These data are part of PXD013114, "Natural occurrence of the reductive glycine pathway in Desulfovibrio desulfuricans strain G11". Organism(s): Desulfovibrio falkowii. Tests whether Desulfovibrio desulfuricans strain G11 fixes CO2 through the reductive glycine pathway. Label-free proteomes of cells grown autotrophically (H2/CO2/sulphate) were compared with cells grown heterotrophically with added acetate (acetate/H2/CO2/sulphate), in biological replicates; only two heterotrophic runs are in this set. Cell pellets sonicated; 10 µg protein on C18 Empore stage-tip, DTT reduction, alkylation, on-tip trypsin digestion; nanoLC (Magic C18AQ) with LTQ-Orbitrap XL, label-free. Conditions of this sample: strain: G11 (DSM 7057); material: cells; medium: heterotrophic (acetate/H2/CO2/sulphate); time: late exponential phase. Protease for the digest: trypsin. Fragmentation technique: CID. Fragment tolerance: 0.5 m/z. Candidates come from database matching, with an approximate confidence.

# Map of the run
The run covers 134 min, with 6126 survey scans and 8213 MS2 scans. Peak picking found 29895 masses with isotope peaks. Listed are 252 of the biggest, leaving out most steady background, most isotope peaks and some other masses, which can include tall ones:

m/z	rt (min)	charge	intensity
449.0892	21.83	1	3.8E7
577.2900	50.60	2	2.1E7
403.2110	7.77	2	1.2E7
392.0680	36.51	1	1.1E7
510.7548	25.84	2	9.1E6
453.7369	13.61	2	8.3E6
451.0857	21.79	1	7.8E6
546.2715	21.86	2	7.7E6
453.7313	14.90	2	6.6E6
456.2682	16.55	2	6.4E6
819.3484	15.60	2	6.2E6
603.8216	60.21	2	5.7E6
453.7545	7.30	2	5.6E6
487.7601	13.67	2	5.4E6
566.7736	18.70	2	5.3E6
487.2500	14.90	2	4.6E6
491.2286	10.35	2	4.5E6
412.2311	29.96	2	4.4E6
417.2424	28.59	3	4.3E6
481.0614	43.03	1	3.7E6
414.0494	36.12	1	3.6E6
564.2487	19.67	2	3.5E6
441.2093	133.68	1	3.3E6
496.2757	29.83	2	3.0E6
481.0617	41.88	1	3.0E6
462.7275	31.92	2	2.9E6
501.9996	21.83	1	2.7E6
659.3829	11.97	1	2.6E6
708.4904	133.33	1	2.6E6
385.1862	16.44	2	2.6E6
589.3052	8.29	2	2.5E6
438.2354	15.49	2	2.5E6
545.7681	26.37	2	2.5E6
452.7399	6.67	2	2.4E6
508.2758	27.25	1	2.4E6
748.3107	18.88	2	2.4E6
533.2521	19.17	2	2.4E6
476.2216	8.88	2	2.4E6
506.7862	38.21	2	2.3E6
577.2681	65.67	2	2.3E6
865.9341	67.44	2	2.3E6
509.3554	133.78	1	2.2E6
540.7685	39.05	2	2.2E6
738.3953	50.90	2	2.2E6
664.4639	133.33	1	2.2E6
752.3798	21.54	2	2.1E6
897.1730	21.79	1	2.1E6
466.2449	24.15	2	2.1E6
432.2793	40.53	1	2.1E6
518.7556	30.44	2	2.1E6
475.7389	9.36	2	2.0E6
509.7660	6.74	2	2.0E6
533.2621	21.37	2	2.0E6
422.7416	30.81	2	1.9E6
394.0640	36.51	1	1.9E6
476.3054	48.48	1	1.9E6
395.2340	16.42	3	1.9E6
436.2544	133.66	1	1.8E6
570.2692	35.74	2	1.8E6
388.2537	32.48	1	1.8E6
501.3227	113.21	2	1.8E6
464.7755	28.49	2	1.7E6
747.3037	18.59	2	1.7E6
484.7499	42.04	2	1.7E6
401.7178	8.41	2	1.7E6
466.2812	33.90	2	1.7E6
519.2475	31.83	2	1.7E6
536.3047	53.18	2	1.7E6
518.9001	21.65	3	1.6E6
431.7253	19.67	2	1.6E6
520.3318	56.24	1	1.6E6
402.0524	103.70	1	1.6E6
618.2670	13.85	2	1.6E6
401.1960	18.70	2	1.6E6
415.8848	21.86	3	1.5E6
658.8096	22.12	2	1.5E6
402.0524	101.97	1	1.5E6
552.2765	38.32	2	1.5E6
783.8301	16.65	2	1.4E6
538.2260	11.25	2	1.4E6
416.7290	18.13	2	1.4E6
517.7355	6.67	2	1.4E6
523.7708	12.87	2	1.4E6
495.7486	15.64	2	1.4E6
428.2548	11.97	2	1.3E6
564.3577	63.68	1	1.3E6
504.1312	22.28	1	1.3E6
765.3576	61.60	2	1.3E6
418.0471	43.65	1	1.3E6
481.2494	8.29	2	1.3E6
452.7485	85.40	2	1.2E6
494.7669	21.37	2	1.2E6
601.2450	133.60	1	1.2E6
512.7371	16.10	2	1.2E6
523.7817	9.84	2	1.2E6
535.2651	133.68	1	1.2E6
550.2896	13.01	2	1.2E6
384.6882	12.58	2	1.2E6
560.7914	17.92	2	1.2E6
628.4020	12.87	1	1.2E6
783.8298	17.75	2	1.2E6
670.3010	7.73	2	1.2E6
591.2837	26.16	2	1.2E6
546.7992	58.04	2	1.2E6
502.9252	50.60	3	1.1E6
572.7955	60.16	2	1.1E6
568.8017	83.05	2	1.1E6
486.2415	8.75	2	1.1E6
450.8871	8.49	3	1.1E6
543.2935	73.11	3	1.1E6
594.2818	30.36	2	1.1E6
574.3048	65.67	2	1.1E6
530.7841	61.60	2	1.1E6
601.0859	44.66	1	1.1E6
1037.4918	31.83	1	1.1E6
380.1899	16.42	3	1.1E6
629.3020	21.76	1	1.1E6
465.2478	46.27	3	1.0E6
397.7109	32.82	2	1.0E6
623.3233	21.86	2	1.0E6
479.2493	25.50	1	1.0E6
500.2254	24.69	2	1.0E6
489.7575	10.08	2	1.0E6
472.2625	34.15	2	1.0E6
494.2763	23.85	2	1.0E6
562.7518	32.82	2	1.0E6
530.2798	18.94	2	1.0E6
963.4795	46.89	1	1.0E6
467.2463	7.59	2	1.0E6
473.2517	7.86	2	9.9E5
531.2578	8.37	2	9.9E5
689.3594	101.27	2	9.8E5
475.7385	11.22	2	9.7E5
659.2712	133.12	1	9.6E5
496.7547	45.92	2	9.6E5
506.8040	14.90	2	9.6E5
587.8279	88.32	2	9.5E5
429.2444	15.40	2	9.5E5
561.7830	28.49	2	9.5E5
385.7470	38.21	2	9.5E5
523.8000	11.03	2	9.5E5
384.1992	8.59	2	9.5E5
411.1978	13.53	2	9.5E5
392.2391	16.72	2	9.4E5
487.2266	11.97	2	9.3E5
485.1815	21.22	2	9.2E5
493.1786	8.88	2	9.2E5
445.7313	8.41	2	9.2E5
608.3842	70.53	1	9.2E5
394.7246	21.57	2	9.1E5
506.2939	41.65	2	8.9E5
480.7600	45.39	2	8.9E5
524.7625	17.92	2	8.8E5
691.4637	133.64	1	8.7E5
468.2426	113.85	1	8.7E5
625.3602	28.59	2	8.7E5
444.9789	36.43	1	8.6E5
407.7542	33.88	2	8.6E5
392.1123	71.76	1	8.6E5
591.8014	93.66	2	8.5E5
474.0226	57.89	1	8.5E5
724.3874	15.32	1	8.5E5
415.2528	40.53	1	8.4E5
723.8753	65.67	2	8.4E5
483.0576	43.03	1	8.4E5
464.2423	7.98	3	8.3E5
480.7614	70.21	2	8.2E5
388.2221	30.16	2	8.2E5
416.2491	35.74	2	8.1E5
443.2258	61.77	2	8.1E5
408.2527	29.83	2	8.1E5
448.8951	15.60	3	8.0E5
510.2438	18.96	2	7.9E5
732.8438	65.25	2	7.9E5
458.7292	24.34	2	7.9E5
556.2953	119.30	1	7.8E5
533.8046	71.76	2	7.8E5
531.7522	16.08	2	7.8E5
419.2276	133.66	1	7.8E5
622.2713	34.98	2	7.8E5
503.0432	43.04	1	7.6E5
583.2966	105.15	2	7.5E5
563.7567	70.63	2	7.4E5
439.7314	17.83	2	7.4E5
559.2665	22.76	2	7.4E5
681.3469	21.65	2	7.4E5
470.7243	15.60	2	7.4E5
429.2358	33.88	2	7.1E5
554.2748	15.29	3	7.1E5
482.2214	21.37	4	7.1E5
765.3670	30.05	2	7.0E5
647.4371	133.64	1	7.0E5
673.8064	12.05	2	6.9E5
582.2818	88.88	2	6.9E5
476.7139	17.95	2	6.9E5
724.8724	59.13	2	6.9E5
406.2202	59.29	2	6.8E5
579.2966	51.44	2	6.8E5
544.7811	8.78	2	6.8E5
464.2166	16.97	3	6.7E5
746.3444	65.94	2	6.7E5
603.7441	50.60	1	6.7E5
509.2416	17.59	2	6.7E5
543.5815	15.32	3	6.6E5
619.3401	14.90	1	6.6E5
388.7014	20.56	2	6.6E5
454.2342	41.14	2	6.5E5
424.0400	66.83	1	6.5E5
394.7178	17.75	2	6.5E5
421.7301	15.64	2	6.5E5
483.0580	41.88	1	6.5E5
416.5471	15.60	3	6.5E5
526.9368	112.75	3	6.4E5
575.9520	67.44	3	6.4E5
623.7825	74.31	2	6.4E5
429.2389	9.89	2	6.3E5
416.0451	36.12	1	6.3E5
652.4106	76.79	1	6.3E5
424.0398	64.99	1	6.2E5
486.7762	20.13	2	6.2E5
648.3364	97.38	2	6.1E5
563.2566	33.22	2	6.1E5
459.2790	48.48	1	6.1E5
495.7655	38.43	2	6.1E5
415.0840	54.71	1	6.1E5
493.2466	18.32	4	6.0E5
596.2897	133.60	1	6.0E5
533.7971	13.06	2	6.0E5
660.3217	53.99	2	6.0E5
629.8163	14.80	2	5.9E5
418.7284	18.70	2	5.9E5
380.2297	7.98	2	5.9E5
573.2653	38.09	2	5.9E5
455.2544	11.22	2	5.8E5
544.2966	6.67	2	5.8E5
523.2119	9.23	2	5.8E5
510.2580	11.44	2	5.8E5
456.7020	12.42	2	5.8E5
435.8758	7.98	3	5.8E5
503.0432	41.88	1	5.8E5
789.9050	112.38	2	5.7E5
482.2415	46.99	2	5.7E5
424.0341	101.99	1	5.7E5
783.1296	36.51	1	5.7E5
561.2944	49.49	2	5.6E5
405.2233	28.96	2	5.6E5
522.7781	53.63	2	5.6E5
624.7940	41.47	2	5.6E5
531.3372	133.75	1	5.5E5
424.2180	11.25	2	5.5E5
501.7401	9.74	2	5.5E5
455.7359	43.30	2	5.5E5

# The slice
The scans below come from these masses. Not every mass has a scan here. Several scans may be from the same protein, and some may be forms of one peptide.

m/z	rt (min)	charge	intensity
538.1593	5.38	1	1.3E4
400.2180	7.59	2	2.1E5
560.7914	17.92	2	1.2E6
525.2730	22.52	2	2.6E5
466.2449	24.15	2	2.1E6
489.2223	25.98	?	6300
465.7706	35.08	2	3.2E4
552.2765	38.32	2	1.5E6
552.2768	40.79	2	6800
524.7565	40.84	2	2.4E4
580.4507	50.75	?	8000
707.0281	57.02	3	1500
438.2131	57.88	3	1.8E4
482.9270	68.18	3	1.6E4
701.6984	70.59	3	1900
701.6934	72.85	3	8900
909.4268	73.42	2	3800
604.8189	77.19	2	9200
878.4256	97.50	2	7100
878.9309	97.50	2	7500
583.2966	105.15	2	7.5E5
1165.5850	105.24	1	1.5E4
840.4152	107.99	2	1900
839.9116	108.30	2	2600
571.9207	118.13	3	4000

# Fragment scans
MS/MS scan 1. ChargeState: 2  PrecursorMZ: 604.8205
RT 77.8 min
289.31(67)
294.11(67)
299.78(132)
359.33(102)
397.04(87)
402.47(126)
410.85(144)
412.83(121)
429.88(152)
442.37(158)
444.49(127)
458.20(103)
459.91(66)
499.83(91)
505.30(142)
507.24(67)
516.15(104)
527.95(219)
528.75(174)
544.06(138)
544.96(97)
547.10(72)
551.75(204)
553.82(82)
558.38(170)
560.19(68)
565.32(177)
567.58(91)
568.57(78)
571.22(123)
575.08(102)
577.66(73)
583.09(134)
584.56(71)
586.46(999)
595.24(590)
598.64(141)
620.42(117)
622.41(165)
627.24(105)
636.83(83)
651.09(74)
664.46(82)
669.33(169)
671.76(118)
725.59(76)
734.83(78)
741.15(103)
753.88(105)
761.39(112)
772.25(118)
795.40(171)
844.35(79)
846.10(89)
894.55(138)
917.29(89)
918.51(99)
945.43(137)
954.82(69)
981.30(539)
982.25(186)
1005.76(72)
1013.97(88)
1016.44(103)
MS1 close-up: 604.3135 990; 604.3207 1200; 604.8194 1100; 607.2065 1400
Peaks accounted for:
ion	m/z
y(2) +NR	289.31
y(5) +IDF	664.46
y(7) +TE	894.55
y(8) +S	981.30
b(7)	772.25
b(9)-NH3	1016.44
parent-H2O²⁺	595.24
y(8) M+1	982.25
Top candidate: ILSTEIDFNR isolated at M+1 (high, 99%)
Protein: Aldehyde ferredoxin oxidoreductase C-terminal domain-containing protein (Defa_04250, A0ABQ0E5E6)

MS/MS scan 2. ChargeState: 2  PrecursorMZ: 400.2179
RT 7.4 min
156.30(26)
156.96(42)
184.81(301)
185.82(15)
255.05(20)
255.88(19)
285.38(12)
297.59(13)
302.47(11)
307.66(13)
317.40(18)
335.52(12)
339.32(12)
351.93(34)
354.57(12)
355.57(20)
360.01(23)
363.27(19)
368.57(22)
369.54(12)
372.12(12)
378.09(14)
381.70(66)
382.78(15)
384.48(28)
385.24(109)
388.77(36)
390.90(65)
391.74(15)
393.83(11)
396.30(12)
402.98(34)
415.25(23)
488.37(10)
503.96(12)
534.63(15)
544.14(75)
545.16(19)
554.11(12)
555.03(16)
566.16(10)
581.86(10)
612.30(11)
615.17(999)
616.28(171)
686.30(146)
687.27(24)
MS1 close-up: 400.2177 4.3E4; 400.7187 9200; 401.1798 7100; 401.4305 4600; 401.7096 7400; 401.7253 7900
Peaks accounted for:
ion	m/z
y(4)	415.25
y(5) +E	544.14
y(6) +A	615.17
y(7) +A	686.30
b(2) +LA	184.81
b(4) +AE	385.24
a(2)	156.96
y(5) M+1	545.16
y(6) M+1	616.28
y(7) M+1	687.27
Top candidate: LAAENPGK (fairly high, 95%)
Protein: Cytochrome c3 family protein (Defa_21250, A0ABQ0EAE4)

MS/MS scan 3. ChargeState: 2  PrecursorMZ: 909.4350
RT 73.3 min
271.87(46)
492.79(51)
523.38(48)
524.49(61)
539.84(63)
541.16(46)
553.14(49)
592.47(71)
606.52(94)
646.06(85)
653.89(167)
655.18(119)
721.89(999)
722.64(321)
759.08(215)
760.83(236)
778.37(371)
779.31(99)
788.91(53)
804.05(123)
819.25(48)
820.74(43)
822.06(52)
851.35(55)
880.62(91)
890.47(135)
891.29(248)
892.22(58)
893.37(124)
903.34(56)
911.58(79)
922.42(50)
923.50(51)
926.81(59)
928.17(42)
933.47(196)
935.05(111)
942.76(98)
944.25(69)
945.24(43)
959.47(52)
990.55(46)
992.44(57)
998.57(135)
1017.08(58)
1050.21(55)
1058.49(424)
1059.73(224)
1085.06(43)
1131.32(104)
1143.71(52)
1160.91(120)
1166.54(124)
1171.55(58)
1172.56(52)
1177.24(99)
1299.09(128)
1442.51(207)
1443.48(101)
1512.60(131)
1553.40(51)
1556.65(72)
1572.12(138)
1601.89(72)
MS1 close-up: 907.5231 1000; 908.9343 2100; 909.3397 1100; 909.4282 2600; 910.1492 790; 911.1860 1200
Peaks accounted for:
ion	m/z
y(8)	819.25
y(9) +A	890.47
y(11) +PA	1058.49
y(12) +L	1171.55
y(14) +PC[+71.0371]	1442.51
y(14)²⁺	721.89
y(15)²⁺ +L	778.37
b(5)	646.06
b(6) +L	759.08
b(9) +PAA	998.57
y(6)-NH3	541.16
y(12) M+1	1172.56
y(14) M+1	1443.48
Top candidate: SC[+71.0371]LPC[+71.0371]LPAASC[+71.0371]GPSAAR isolated at M+1 (high, 99%)

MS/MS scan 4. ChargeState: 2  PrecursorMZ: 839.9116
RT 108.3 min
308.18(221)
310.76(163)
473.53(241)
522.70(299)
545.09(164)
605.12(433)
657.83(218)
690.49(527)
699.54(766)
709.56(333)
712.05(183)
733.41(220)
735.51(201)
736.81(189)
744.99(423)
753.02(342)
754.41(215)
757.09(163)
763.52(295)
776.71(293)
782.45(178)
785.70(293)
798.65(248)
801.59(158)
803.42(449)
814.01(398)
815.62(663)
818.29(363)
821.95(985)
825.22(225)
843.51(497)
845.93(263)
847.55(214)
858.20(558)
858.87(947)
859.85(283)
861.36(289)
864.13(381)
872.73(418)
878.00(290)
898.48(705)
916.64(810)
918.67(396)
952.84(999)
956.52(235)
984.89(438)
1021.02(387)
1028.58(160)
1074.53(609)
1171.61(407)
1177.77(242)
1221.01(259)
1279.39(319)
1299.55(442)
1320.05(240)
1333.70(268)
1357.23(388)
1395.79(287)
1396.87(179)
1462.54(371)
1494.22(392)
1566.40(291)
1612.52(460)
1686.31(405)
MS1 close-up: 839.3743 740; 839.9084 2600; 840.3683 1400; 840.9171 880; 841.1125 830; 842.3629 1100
Peaks accounted for:
ion	m/z
y(5)	605.12
y(7) +PL	815.62
y(8) +T	916.64
b(7)	763.52
b(10) +TPL	1074.53
b(11) +P	1171.61
Top candidate: ENLSDGFTPLPEGFR (fairly high, 90%)
Protein: Acetylornithine aminotransferase (argD, A0ABQ0E4S8)

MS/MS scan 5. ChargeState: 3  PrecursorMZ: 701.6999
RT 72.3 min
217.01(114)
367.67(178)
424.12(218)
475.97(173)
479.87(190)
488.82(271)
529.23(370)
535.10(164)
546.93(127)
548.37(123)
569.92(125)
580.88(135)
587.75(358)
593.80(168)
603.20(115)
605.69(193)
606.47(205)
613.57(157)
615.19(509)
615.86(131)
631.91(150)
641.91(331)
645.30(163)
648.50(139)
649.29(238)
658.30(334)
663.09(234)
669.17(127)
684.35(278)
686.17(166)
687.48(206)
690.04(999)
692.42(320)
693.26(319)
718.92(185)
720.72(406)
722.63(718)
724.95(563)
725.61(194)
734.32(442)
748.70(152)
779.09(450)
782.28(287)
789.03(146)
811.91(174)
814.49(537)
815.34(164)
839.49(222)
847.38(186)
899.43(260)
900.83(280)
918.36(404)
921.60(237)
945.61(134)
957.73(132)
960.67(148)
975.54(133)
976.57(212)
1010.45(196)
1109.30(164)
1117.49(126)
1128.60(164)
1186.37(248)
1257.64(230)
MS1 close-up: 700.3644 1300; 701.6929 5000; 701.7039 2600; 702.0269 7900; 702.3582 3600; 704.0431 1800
Peaks accounted for:
ion	m/z
y(7)	734.32
y(7)²⁺	367.67
y(8) +I	847.38
y(9) +E	976.57
y(9)²⁺	488.82
y(11)²⁺ +PI	593.80
y(12)²⁺ +E	658.30
y(13)²⁺ +K	722.63
y(14)²⁺ +I	779.09
y(15)²⁺ +A	814.49
y(17)³⁺ +SQ	615.19
b(17)²⁺	900.83
b(5)-H2O	529.23
b(8)-H2O	899.43
Top candidate: EMSQAIKEPIEIEASGSKR (high, 99%)
Protein: Cytochrome c3 family protein (Defa_21250, A0ABQ0EAE4)

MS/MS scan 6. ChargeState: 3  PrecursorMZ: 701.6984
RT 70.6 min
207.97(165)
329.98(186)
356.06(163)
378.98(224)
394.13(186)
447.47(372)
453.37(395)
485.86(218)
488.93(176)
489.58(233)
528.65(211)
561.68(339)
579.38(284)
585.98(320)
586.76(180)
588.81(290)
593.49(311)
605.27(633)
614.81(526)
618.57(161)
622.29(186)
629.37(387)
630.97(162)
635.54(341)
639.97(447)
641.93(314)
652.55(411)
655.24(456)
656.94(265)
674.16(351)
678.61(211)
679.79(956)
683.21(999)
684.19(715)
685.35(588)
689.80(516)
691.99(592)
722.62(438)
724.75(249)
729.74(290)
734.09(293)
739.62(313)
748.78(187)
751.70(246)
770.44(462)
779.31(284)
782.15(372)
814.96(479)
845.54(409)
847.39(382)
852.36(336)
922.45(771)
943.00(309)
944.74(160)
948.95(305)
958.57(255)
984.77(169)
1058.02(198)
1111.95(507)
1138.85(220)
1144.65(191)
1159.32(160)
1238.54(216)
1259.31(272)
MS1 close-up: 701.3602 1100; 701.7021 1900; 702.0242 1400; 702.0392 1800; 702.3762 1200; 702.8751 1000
Same precursor as scan 5, but 2 min earlier. The peaks in common include that scan's y(7), y(8), y(9)²⁺, y(13)²⁺ and y(14)²⁺.
Peaks accounted for:
ion	m/z
y(6)	605.27
y(7) +E	734.09
y(8) +I	847.39
y(9)²⁺ +E	488.93
y(13)²⁺	722.62
y(14)²⁺ +I	779.31
y(16)³⁺ +QA	585.98
y(17)²⁺ +S	922.45
b(3)-H2O	329.98
b(11)-H2O	1238.54
Top candidate: EMSQAIKEPIEIEASGSKR (high, 99%)
Protein: Cytochrome c3 family protein (Defa_21250, A0ABQ0EAE4)

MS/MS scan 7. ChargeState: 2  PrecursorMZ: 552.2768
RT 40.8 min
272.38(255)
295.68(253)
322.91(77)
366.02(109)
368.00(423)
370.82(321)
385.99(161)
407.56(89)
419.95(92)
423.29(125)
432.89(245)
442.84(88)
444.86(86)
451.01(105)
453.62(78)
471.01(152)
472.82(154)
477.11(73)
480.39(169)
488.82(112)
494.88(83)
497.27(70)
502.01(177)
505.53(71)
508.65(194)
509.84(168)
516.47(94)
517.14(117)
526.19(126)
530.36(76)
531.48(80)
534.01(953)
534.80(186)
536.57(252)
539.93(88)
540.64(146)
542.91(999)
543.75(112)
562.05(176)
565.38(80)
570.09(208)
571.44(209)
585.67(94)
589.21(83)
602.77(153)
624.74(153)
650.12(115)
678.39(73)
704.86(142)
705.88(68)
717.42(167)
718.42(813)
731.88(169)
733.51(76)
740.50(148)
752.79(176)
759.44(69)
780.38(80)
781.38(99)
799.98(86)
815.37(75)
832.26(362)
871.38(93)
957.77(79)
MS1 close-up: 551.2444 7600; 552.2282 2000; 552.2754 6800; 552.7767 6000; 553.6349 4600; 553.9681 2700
Peaks accounted for:
ion	m/z
y(2) +PR	272.38
y(6)	718.42
b(7)	717.42
b(8) +D	832.26
b(8)-NH3	815.37
parent-H2O²⁺	542.91
Top candidate: GQSLPAYDPR (fairly high, 90%)
Protein: Aldehyde ferredoxin oxidoreductase C-terminal domain-containing protein (Defa_04250, A0ABQ0E5E6)

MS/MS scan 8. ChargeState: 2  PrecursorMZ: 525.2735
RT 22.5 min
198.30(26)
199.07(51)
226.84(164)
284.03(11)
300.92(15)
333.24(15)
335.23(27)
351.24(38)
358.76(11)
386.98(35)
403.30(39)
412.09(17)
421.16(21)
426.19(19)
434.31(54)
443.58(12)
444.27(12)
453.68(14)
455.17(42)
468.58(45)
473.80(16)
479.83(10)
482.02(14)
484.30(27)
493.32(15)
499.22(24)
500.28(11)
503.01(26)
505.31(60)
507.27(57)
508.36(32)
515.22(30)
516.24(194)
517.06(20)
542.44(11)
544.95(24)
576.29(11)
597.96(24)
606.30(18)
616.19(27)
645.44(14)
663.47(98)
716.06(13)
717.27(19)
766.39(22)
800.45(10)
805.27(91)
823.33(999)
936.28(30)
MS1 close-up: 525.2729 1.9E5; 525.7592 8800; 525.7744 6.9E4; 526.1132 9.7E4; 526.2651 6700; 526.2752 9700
Peaks accounted for:
ion	m/z
y(4)	434.31
y(5) +A	505.31
y(7) +GT	663.47
y(8) +C	766.39
y(9) +G	823.33
y(10) +I	936.28
y(10)²⁺	468.58
b(2) +II	226.84
b(4) +GC	386.98
b(7) +GTA	616.19
y(9)-H2O	805.27
a(2)	199.07
parent-H2O²⁺	516.24
Top candidate: IIGCGTATTGR (high, 99%)
Protein: Aldehyde ferredoxin oxidoreductase C-terminal domain-containing protein (Defa_04250, A0ABQ0E5E6)

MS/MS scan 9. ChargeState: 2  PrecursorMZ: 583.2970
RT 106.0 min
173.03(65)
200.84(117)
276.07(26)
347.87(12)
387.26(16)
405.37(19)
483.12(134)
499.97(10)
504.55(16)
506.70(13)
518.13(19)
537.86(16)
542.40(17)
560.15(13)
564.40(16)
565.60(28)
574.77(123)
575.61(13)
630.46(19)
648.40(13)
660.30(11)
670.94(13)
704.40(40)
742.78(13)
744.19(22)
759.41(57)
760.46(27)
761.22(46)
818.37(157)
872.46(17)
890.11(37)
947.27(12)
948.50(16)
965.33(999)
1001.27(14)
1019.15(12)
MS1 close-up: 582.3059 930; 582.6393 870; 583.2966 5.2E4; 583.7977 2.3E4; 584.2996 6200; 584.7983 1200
Peaks accounted for:
ion	m/z
y(2) +EK	276.07
y(5) +WIE	704.40
y(6) +N	818.37
y(7) +F	965.33
y(7)²⁺	483.12
b(2) +TV	200.84
b(6)	761.22
b(7) +E	890.11
b(6)-NH3	744.19
a(2)	173.03
Top candidate: TVFNWIEEK (high, 99%)
Protein: Aldehyde ferredoxin oxidoreductase C-terminal domain-containing protein (Defa_04250, A0ABQ0E5E6)

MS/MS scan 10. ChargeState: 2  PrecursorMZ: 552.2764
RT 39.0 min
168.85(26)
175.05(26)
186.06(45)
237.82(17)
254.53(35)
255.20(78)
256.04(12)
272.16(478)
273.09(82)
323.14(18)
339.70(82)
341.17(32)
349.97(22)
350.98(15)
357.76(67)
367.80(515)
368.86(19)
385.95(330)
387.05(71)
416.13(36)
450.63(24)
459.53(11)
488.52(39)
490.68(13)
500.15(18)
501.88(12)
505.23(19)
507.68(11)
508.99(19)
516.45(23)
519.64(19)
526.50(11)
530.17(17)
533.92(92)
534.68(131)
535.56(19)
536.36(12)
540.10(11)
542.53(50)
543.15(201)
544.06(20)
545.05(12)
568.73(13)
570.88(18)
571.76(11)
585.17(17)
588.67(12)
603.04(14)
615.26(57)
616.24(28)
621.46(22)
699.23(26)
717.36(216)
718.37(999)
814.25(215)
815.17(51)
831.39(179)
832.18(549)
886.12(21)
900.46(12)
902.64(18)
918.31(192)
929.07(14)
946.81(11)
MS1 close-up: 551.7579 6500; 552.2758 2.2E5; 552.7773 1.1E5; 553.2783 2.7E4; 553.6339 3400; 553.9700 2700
The same precursor as scan 7, but 2 min earlier. The peaks in common include that scan's b(7), b(8), y(2) and y(6).
Peaks accounted for:
ion	m/z
y(1) +R	175.05
y(2) +P	272.16
y(6)	718.37
y(7) +L	831.39
y(7)²⁺	416.13
y(8) +S	918.31
b(2) +GQ	186.06
b(3) +S	273.09
b(7)	717.36
b(8) +D	832.18
b(7)-H2O	699.23
b(8)-H2O	814.25
parent-H2O²⁺	543.15
b(8)-H2O M+1	815.17
Top candidate: GQSLPAYDPR (high, 99%)
Protein: Aldehyde ferredoxin oxidoreductase C-terminal domain-containing protein (Defa_04250, A0ABQ0E5E6)

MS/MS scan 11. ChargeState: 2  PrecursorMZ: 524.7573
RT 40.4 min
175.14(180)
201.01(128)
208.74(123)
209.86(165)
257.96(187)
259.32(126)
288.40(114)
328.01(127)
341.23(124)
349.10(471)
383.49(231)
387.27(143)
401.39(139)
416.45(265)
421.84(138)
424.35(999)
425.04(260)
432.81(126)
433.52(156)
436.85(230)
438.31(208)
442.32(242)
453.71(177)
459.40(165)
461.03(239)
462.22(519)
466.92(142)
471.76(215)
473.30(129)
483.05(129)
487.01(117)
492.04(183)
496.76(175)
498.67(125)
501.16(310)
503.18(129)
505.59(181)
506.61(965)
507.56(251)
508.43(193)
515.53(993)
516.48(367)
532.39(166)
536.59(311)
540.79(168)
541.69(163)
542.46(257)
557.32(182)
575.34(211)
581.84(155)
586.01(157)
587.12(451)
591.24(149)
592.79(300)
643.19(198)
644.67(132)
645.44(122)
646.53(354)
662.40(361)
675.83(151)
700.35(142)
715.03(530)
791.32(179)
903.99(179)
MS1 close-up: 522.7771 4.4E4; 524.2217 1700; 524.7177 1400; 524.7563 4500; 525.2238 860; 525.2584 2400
Peaks accounted for:
ion	m/z
y(1) +R	175.14
y(2) +C[+71.0371]	349.10
y(3) +L	462.22
y(4) +L	575.34
y(5) +S	662.40
y(6) +E	791.32
b(3) +AGE	257.96
b(6) +ESL	587.12
b(7) +L	700.35
b(4) or y(6)-H2O²⁺	387.27
parent-H2O²⁺	515.53
Top candidate: AGEESLLC[+71.0371]R (high, 99%)
Protein: Acetylornithine aminotransferase (argD, A0ABQ0E4S8)

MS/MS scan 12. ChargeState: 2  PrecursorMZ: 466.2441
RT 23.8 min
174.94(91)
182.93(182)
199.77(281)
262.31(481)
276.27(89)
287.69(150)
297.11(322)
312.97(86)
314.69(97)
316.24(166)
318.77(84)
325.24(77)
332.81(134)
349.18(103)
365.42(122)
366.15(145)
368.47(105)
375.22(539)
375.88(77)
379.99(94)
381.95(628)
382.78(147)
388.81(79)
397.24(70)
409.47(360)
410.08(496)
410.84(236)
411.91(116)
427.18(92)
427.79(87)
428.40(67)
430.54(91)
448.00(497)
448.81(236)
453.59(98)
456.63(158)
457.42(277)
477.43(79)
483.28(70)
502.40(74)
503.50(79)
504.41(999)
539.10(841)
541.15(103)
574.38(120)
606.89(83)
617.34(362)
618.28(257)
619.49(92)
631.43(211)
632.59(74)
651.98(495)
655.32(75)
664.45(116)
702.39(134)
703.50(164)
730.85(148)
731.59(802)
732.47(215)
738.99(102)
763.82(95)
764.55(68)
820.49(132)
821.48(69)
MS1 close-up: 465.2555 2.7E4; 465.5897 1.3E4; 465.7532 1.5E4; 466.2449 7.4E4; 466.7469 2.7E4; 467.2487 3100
Peaks accounted for:
ion	m/z
y(2) +SR	262.31
y(3) +L	375.22
y(4) +E	504.41
y(5) +I	617.34
b(3)-H2O	297.11
parent-H2O²⁺	457.42
Top candidate: EGQIELSR (medium, 75%); or something else (very low, 25%)
Protein: Aldehyde ferredoxin oxidoreductase C-terminal domain-containing protein (Defa_04250, A0ABQ0E5E6), if the peptide is right

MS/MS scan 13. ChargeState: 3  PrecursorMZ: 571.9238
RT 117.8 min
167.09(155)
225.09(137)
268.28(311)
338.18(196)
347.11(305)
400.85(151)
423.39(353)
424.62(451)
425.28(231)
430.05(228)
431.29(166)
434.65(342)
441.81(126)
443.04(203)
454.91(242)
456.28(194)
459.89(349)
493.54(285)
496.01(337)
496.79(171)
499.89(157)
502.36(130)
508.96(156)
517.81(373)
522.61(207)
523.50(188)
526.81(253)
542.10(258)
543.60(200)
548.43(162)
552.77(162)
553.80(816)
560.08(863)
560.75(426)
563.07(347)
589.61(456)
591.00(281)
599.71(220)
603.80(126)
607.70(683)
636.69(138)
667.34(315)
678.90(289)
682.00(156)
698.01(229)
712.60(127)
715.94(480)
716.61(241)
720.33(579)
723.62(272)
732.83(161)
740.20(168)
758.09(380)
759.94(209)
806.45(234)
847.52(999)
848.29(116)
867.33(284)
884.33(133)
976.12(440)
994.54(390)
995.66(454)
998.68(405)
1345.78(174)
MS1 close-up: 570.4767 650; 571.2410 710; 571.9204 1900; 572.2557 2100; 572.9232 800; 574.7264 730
Peaks accounted for:
ion	m/z
y(5)	589.61
y(6) +M	720.33
y(7) +F	867.33
y(7)²⁺	434.65
y(8) +M	998.68
y(8)²⁺	499.89
y(9)²⁺ +S	543.60
b(6)	716.61
b(7) +M	847.52
b(7)²⁺	424.62
b(8) +F	994.54
y(7)-H2O²⁺	425.28
b(2)-H2O	268.28
Top candidate: ERDPMSMFMAFHSK (high, 99%)
Protein: Cytochrome c3 family protein (Defa_21250, A0ABQ0EAE4)

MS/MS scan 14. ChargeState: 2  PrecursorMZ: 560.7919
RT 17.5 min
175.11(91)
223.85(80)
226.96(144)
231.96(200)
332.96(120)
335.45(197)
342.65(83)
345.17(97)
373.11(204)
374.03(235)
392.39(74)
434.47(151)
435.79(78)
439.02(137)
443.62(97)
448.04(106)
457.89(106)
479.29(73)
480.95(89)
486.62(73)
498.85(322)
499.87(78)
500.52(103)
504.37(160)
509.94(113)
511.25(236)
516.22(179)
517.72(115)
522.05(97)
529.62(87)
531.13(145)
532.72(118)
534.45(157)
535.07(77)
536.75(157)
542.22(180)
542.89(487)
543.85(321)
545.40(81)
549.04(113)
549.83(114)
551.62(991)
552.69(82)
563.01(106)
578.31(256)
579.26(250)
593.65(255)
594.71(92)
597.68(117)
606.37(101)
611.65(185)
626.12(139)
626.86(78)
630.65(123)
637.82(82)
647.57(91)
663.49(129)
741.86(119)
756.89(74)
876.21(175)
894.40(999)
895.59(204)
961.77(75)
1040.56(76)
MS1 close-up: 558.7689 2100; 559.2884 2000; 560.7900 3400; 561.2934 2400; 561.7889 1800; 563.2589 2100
Against scan 8, the neutral mass is about 71.04 Da heavier. The peaks in common include that scan's b(2). Moved by the same mass, divided by the ion's charge: that scan's y(9) to 894.40, y(10)²⁺ to 504.37.
Peaks accounted for:
ion	m/z
y(1) +R	175.11
y(2) +G	231.96
y(3) +T	332.96
y(6) +TAT	606.37
y(9) +GC[+71.0371]G	894.40
y(10)²⁺ +I	504.37
b(2) +II	226.96
parent-H2O²⁺	551.62
y(9) M+1	895.59
Top candidate: IIGC[+71.0371]GTATTGR (high, 99%)
Protein: Aldehyde ferredoxin oxidoreductase C-terminal domain-containing protein (Defa_04250, A0ABQ0E5E6)

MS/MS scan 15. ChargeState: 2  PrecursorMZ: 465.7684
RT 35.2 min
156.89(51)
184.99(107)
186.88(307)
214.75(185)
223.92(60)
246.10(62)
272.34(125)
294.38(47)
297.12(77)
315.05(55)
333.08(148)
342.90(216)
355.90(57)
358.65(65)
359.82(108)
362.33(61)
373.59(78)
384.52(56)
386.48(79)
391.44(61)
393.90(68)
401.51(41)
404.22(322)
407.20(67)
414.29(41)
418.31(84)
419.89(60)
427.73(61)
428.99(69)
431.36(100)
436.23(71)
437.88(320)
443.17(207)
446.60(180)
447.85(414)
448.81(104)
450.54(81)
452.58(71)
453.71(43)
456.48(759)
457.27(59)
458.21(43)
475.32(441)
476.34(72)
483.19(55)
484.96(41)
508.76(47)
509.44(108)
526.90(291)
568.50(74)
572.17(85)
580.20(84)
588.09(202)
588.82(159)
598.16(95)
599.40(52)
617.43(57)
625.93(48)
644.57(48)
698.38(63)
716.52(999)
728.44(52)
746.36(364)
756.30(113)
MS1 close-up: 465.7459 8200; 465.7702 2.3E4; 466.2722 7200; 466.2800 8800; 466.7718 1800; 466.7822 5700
Peaks accounted for:
ion	m/z
y(3) +TGR	333.08
y(4) +A	404.22
y(5) +A	475.32
y(6) +L	588.09
y(8) +GA	716.52
b(4)	342.90
b(7) +LAA	598.16
b(9) +TG	756.30
y(8)-H2O	698.38
b(7)-H2O	580.20
a(2)	186.88
parent-H2O²⁺	456.48
y(5) M+1	476.34
Top candidate: TLGALAATGR (fairly high, 90%)
Protein: Acetylornithine aminotransferase (argD, A0ABQ0E4S8)

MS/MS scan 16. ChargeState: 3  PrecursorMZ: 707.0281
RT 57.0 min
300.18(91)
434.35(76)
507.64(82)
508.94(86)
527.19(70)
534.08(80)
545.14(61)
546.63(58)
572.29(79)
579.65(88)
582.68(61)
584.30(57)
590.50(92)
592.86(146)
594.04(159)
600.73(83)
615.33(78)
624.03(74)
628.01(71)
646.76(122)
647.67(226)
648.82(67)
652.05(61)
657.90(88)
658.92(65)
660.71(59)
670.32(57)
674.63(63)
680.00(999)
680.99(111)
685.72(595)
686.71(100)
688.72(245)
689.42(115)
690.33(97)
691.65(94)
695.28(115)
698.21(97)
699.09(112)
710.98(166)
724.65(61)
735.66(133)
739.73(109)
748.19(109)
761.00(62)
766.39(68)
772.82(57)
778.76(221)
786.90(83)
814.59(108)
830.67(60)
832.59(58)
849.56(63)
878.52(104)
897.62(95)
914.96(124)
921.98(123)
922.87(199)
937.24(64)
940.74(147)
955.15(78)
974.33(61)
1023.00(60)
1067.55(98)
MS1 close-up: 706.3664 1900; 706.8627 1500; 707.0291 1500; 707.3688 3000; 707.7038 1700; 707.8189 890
Peaks accounted for:
ion	m/z
y(11)²⁺	594.04
y(15)²⁺	814.59
y(16)²⁺ +Q	878.52
y(17)²⁺ +S	921.98
b(10)²⁺	572.29
Top candidate: EM[+15.9949]SQAIKEPIEIEASGSKR (high, 99%)
Protein: Cytochrome c3 family protein (Defa_21250, A0ABQ0EAE4)

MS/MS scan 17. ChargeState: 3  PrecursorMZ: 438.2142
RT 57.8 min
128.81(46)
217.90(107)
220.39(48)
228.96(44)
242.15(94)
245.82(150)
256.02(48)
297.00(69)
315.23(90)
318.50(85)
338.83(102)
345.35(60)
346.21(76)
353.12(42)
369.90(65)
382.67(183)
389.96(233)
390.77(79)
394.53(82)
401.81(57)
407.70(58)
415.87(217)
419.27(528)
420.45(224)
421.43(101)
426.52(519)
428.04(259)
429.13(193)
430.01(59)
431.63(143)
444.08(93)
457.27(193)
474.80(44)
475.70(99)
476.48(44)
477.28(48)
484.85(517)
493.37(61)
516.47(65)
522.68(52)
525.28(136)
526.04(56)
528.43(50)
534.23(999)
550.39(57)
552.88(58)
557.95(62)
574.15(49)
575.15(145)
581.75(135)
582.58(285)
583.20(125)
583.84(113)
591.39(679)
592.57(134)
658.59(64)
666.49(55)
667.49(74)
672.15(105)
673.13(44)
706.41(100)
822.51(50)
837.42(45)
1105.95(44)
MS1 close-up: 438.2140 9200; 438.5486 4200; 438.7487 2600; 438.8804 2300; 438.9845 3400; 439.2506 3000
Peaks accounted for:
ion	m/z
y(7)	837.42
y(7)²⁺	419.27
y(8)²⁺ +M	484.85
y(9)²⁺ +V	534.23
y(10)²⁺ +N	591.39
y(10)³⁺	394.53
b(3) +MNV	345.35
b(10)²⁺	583.84
y(8)-H2O²⁺	475.70
y(9)-H2O²⁺	525.28
Top candidate: MNVMFPHTAHK (high, 99%)
Protein: Cytochrome c3 family protein (Defa_21250, A0ABQ0EAE4)

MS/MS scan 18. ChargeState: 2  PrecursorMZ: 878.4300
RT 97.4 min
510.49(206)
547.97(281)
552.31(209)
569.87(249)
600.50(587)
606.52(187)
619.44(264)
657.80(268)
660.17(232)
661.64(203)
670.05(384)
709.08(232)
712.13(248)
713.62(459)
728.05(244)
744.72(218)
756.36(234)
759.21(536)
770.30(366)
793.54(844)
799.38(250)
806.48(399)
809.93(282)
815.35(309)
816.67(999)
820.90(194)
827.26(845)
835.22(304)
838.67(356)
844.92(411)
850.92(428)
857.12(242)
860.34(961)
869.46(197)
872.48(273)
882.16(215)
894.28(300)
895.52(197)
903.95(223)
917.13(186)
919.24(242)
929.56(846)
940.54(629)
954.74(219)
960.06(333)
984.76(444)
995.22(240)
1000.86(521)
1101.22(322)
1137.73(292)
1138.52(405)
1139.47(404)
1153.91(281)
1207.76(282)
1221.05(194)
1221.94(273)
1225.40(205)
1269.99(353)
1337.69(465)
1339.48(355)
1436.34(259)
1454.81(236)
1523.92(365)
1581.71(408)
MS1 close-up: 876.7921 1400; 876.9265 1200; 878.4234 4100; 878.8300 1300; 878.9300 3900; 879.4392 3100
Peaks accounted for:
ion	m/z
y(6)	600.50
y(8) +SE	816.67
y(9) +I	929.56
y(10) +A	1000.86
y(11) +H	1137.73
y(13) +AM	1339.48
y(14) +D	1454.81
y(14)²⁺	728.05
y(15)²⁺ +M	793.54
b(6)	619.44
b(7) +H	756.36
b(8) +A	827.26
b(9) +I	940.54
b(16)	1581.71
y(13)-H2O²⁺	661.64
b(11)-H2O	1138.52
y(8)-NH3 or a(8)	799.38
parent-H2O²⁺	869.46
Top candidate: AVMDAMHAISEGTPLGR (high, 99%)
Protein: Aldehyde ferredoxin oxidoreductase C-terminal domain-containing protein (Defa_04250, A0ABQ0E5E6)

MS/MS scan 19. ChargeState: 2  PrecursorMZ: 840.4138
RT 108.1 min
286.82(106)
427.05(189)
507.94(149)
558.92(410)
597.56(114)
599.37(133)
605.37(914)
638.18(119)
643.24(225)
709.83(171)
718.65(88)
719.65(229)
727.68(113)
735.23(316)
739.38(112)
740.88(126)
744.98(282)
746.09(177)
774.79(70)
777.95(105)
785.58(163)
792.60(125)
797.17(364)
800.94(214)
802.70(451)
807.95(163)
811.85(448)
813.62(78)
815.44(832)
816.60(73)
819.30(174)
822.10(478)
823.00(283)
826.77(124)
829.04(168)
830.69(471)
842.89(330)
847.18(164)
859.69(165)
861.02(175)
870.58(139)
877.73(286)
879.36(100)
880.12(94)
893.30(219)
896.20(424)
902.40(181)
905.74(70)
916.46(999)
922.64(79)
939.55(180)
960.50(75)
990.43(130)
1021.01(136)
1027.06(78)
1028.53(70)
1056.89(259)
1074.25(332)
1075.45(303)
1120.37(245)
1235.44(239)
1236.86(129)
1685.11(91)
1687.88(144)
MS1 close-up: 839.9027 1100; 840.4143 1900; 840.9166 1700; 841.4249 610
Peaks accounted for:
ion	m/z
y(4)	507.94
y(5) +P	605.37
y(7) +PL	815.44
y(8) +T	916.46
y(10) +GF	1120.37
y(11) +D	1235.44
b(5)	558.92
b(10)	1074.25
b(4)-NH3	427.05
b(8)-NH3	847.18
parent-H2O²⁺	830.69
y(7) M+1	816.60
Top candidate: ENLSDGFTPLPEGFR isolated at M+1 (fairly high, 90%); or EN[+0.9840]LSDGFTPLPEGFR (very low, 5%)
The extra dalton could be deamidation or an isotope peak.
Protein: Acetylornithine aminotransferase (argD, A0ABQ0E4S8)

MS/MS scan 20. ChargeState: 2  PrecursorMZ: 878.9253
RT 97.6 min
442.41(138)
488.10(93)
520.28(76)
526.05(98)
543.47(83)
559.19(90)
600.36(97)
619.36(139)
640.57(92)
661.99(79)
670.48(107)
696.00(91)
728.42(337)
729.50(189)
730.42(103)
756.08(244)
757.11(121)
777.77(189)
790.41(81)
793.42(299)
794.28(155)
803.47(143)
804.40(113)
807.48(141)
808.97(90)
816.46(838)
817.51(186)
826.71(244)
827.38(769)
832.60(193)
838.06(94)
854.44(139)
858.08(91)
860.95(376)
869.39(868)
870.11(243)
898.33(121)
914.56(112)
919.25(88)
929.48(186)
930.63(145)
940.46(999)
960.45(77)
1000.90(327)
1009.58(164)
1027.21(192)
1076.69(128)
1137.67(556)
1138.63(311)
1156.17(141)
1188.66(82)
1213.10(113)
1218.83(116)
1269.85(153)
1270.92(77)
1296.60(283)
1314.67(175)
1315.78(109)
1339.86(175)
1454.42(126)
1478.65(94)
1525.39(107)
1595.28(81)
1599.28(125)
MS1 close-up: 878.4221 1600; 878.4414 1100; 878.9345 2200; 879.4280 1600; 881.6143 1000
Peaks accounted for:
ion	m/z
y(4)	442.41
y(5) +T	543.47
y(6) +G	600.36
y(8) +SE	816.46
y(9) +I	929.48
y(10) +A	1000.90
y(11) +H	1137.67
y(13) +AM	1339.86
y(13)²⁺	670.48
y(15)²⁺ +MD	793.42
b(5)	488.10
b(6) +M	619.36
b(8) +HA	827.38
b(9) +I	940.46
b(13)	1314.67
b(10)-H2O	1009.58
b(13)-H2O	1296.60
parent-H2O²⁺	869.39
y(8) M+1	817.51
y(11) M+1	1138.63
b(13) M+1	1315.78
Top candidate: AVMDAMHAISEGTPLGR isolated at M+1 (high, 99%)
Protein: Aldehyde ferredoxin oxidoreductase C-terminal domain-containing protein (Defa_04250, A0ABQ0E5E6)

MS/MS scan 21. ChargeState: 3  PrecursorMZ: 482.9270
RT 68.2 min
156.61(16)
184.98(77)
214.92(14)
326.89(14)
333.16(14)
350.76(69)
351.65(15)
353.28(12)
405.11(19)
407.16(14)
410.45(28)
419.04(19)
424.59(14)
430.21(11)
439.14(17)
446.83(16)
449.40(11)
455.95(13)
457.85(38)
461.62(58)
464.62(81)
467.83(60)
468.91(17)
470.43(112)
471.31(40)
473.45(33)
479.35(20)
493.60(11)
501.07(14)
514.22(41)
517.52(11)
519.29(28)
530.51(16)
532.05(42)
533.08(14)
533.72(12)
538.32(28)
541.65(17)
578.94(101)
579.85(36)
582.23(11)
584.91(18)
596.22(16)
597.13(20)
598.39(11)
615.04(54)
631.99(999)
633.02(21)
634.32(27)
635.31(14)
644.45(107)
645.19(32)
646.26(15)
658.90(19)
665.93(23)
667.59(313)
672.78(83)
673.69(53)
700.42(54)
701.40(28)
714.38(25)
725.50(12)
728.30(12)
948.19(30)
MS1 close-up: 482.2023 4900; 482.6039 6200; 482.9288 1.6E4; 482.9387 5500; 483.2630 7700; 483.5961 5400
Peaks accounted for:
ion	m/z
y(4)	519.29
y(9)²⁺	532.05
y(11)²⁺ +AE	631.99
y(12)²⁺ +A	667.59
b(2) +LA	184.98
b(9)²⁺	464.62
Top candidate: LAAENPGKFPQFK (high, 98%)
Protein: Cytochrome c3 family protein (Defa_21250, A0ABQ0EAE4)

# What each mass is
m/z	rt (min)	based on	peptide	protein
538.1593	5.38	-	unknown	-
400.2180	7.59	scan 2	LAAENPGK	Cytochrome c3 family protein (A0ABQ0EAE4)
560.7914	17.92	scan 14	IIGC[+71.0371]GTATTGR	Aldehyde ferredoxin oxidoreductase C-terminal domain-containing protein (A0ABQ0E5E6)
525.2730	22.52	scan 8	IIGCGTATTGR	Aldehyde ferredoxin oxidoreductase C-terminal domain-containing protein (A0ABQ0E5E6)
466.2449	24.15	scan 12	EGQIELSR (uncertain)	Aldehyde ferredoxin oxidoreductase C-terminal domain-containing protein (A0ABQ0E5E6), if the peptide is right
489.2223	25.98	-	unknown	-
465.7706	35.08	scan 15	TLGALAATGR	argD
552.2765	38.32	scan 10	GQSLPAYDPR	Aldehyde ferredoxin oxidoreductase C-terminal domain-containing protein (A0ABQ0E5E6)
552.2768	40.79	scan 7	GQSLPAYDPR	Aldehyde ferredoxin oxidoreductase C-terminal domain-containing protein (A0ABQ0E5E6)
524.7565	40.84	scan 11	AGEESLLC[+71.0371]R	argD
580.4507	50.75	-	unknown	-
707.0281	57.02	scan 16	EM[+15.9949]SQAIKEPIEIEASGSKR	Cytochrome c3 family protein (A0ABQ0EAE4)
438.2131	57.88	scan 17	MNVMFPHTAHK	Cytochrome c3 family protein (A0ABQ0EAE4)
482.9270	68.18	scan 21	LAAENPGKFPQFK	Cytochrome c3 family protein (A0ABQ0EAE4)
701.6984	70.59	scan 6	EMSQAIKEPIEIEASGSKR	Cytochrome c3 family protein (A0ABQ0EAE4)
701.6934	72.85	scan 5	EMSQAIKEPIEIEASGSKR	Cytochrome c3 family protein (A0ABQ0EAE4)
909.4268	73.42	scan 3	SC[+71.0371]LPC[+71.0371]LPAASC[+71.0371]GPSAAR isolated at M+1	-
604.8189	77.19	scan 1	ILSTEIDFNR isolated at M+1	Aldehyde ferredoxin oxidoreductase C-terminal domain-containing protein (A0ABQ0E5E6)
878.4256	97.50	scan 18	AVMDAMHAISEGTPLGR	Aldehyde ferredoxin oxidoreductase C-terminal domain-containing protein (A0ABQ0E5E6)
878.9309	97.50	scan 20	AVMDAMHAISEGTPLGR isolated at M+1	Aldehyde ferredoxin oxidoreductase C-terminal domain-containing protein (A0ABQ0E5E6)
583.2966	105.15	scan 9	TVFNWIEEK	Aldehyde ferredoxin oxidoreductase C-terminal domain-containing protein (A0ABQ0E5E6)
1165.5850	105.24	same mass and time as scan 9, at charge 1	TVFNWIEEK	Aldehyde ferredoxin oxidoreductase C-terminal domain-containing protein (A0ABQ0E5E6)
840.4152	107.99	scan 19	ENLSDGFTPLPEGFR isolated at M+1	argD
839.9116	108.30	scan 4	ENLSDGFTPLPEGFR	argD
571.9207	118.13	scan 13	ERDPMSMFMAFHSK	Cytochrome c3 family protein (A0ABQ0EAE4)

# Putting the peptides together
- Scans 1, 7, 8, 9, 10, 14, 18 and 20: 5 peptides of Aldehyde ferredoxin oxidoreductase C-terminal domain-containing protein (Defa_04250, A0ABQ0E5E6). These scans cover residues 374-401, 413-422, 526-535 and 571-579 of its 579 residues. Scan 12 may belong here too.
- Scans 2, 5, 6, 13, 16, 17 and 21: 5 peptides of Cytochrome c3 family protein (Defa_21250, A0ABQ0EAE4). These scans cover residues 26-55, 86-99 and 112-124 of its 147 residues.
- Scans 4, 11, 15 and 19: 3 peptides of Acetylornithine aminotransferase (argD, A0ABQ0E4S8). These scans cover residues 10-18 and 144-168 of its 401 residues.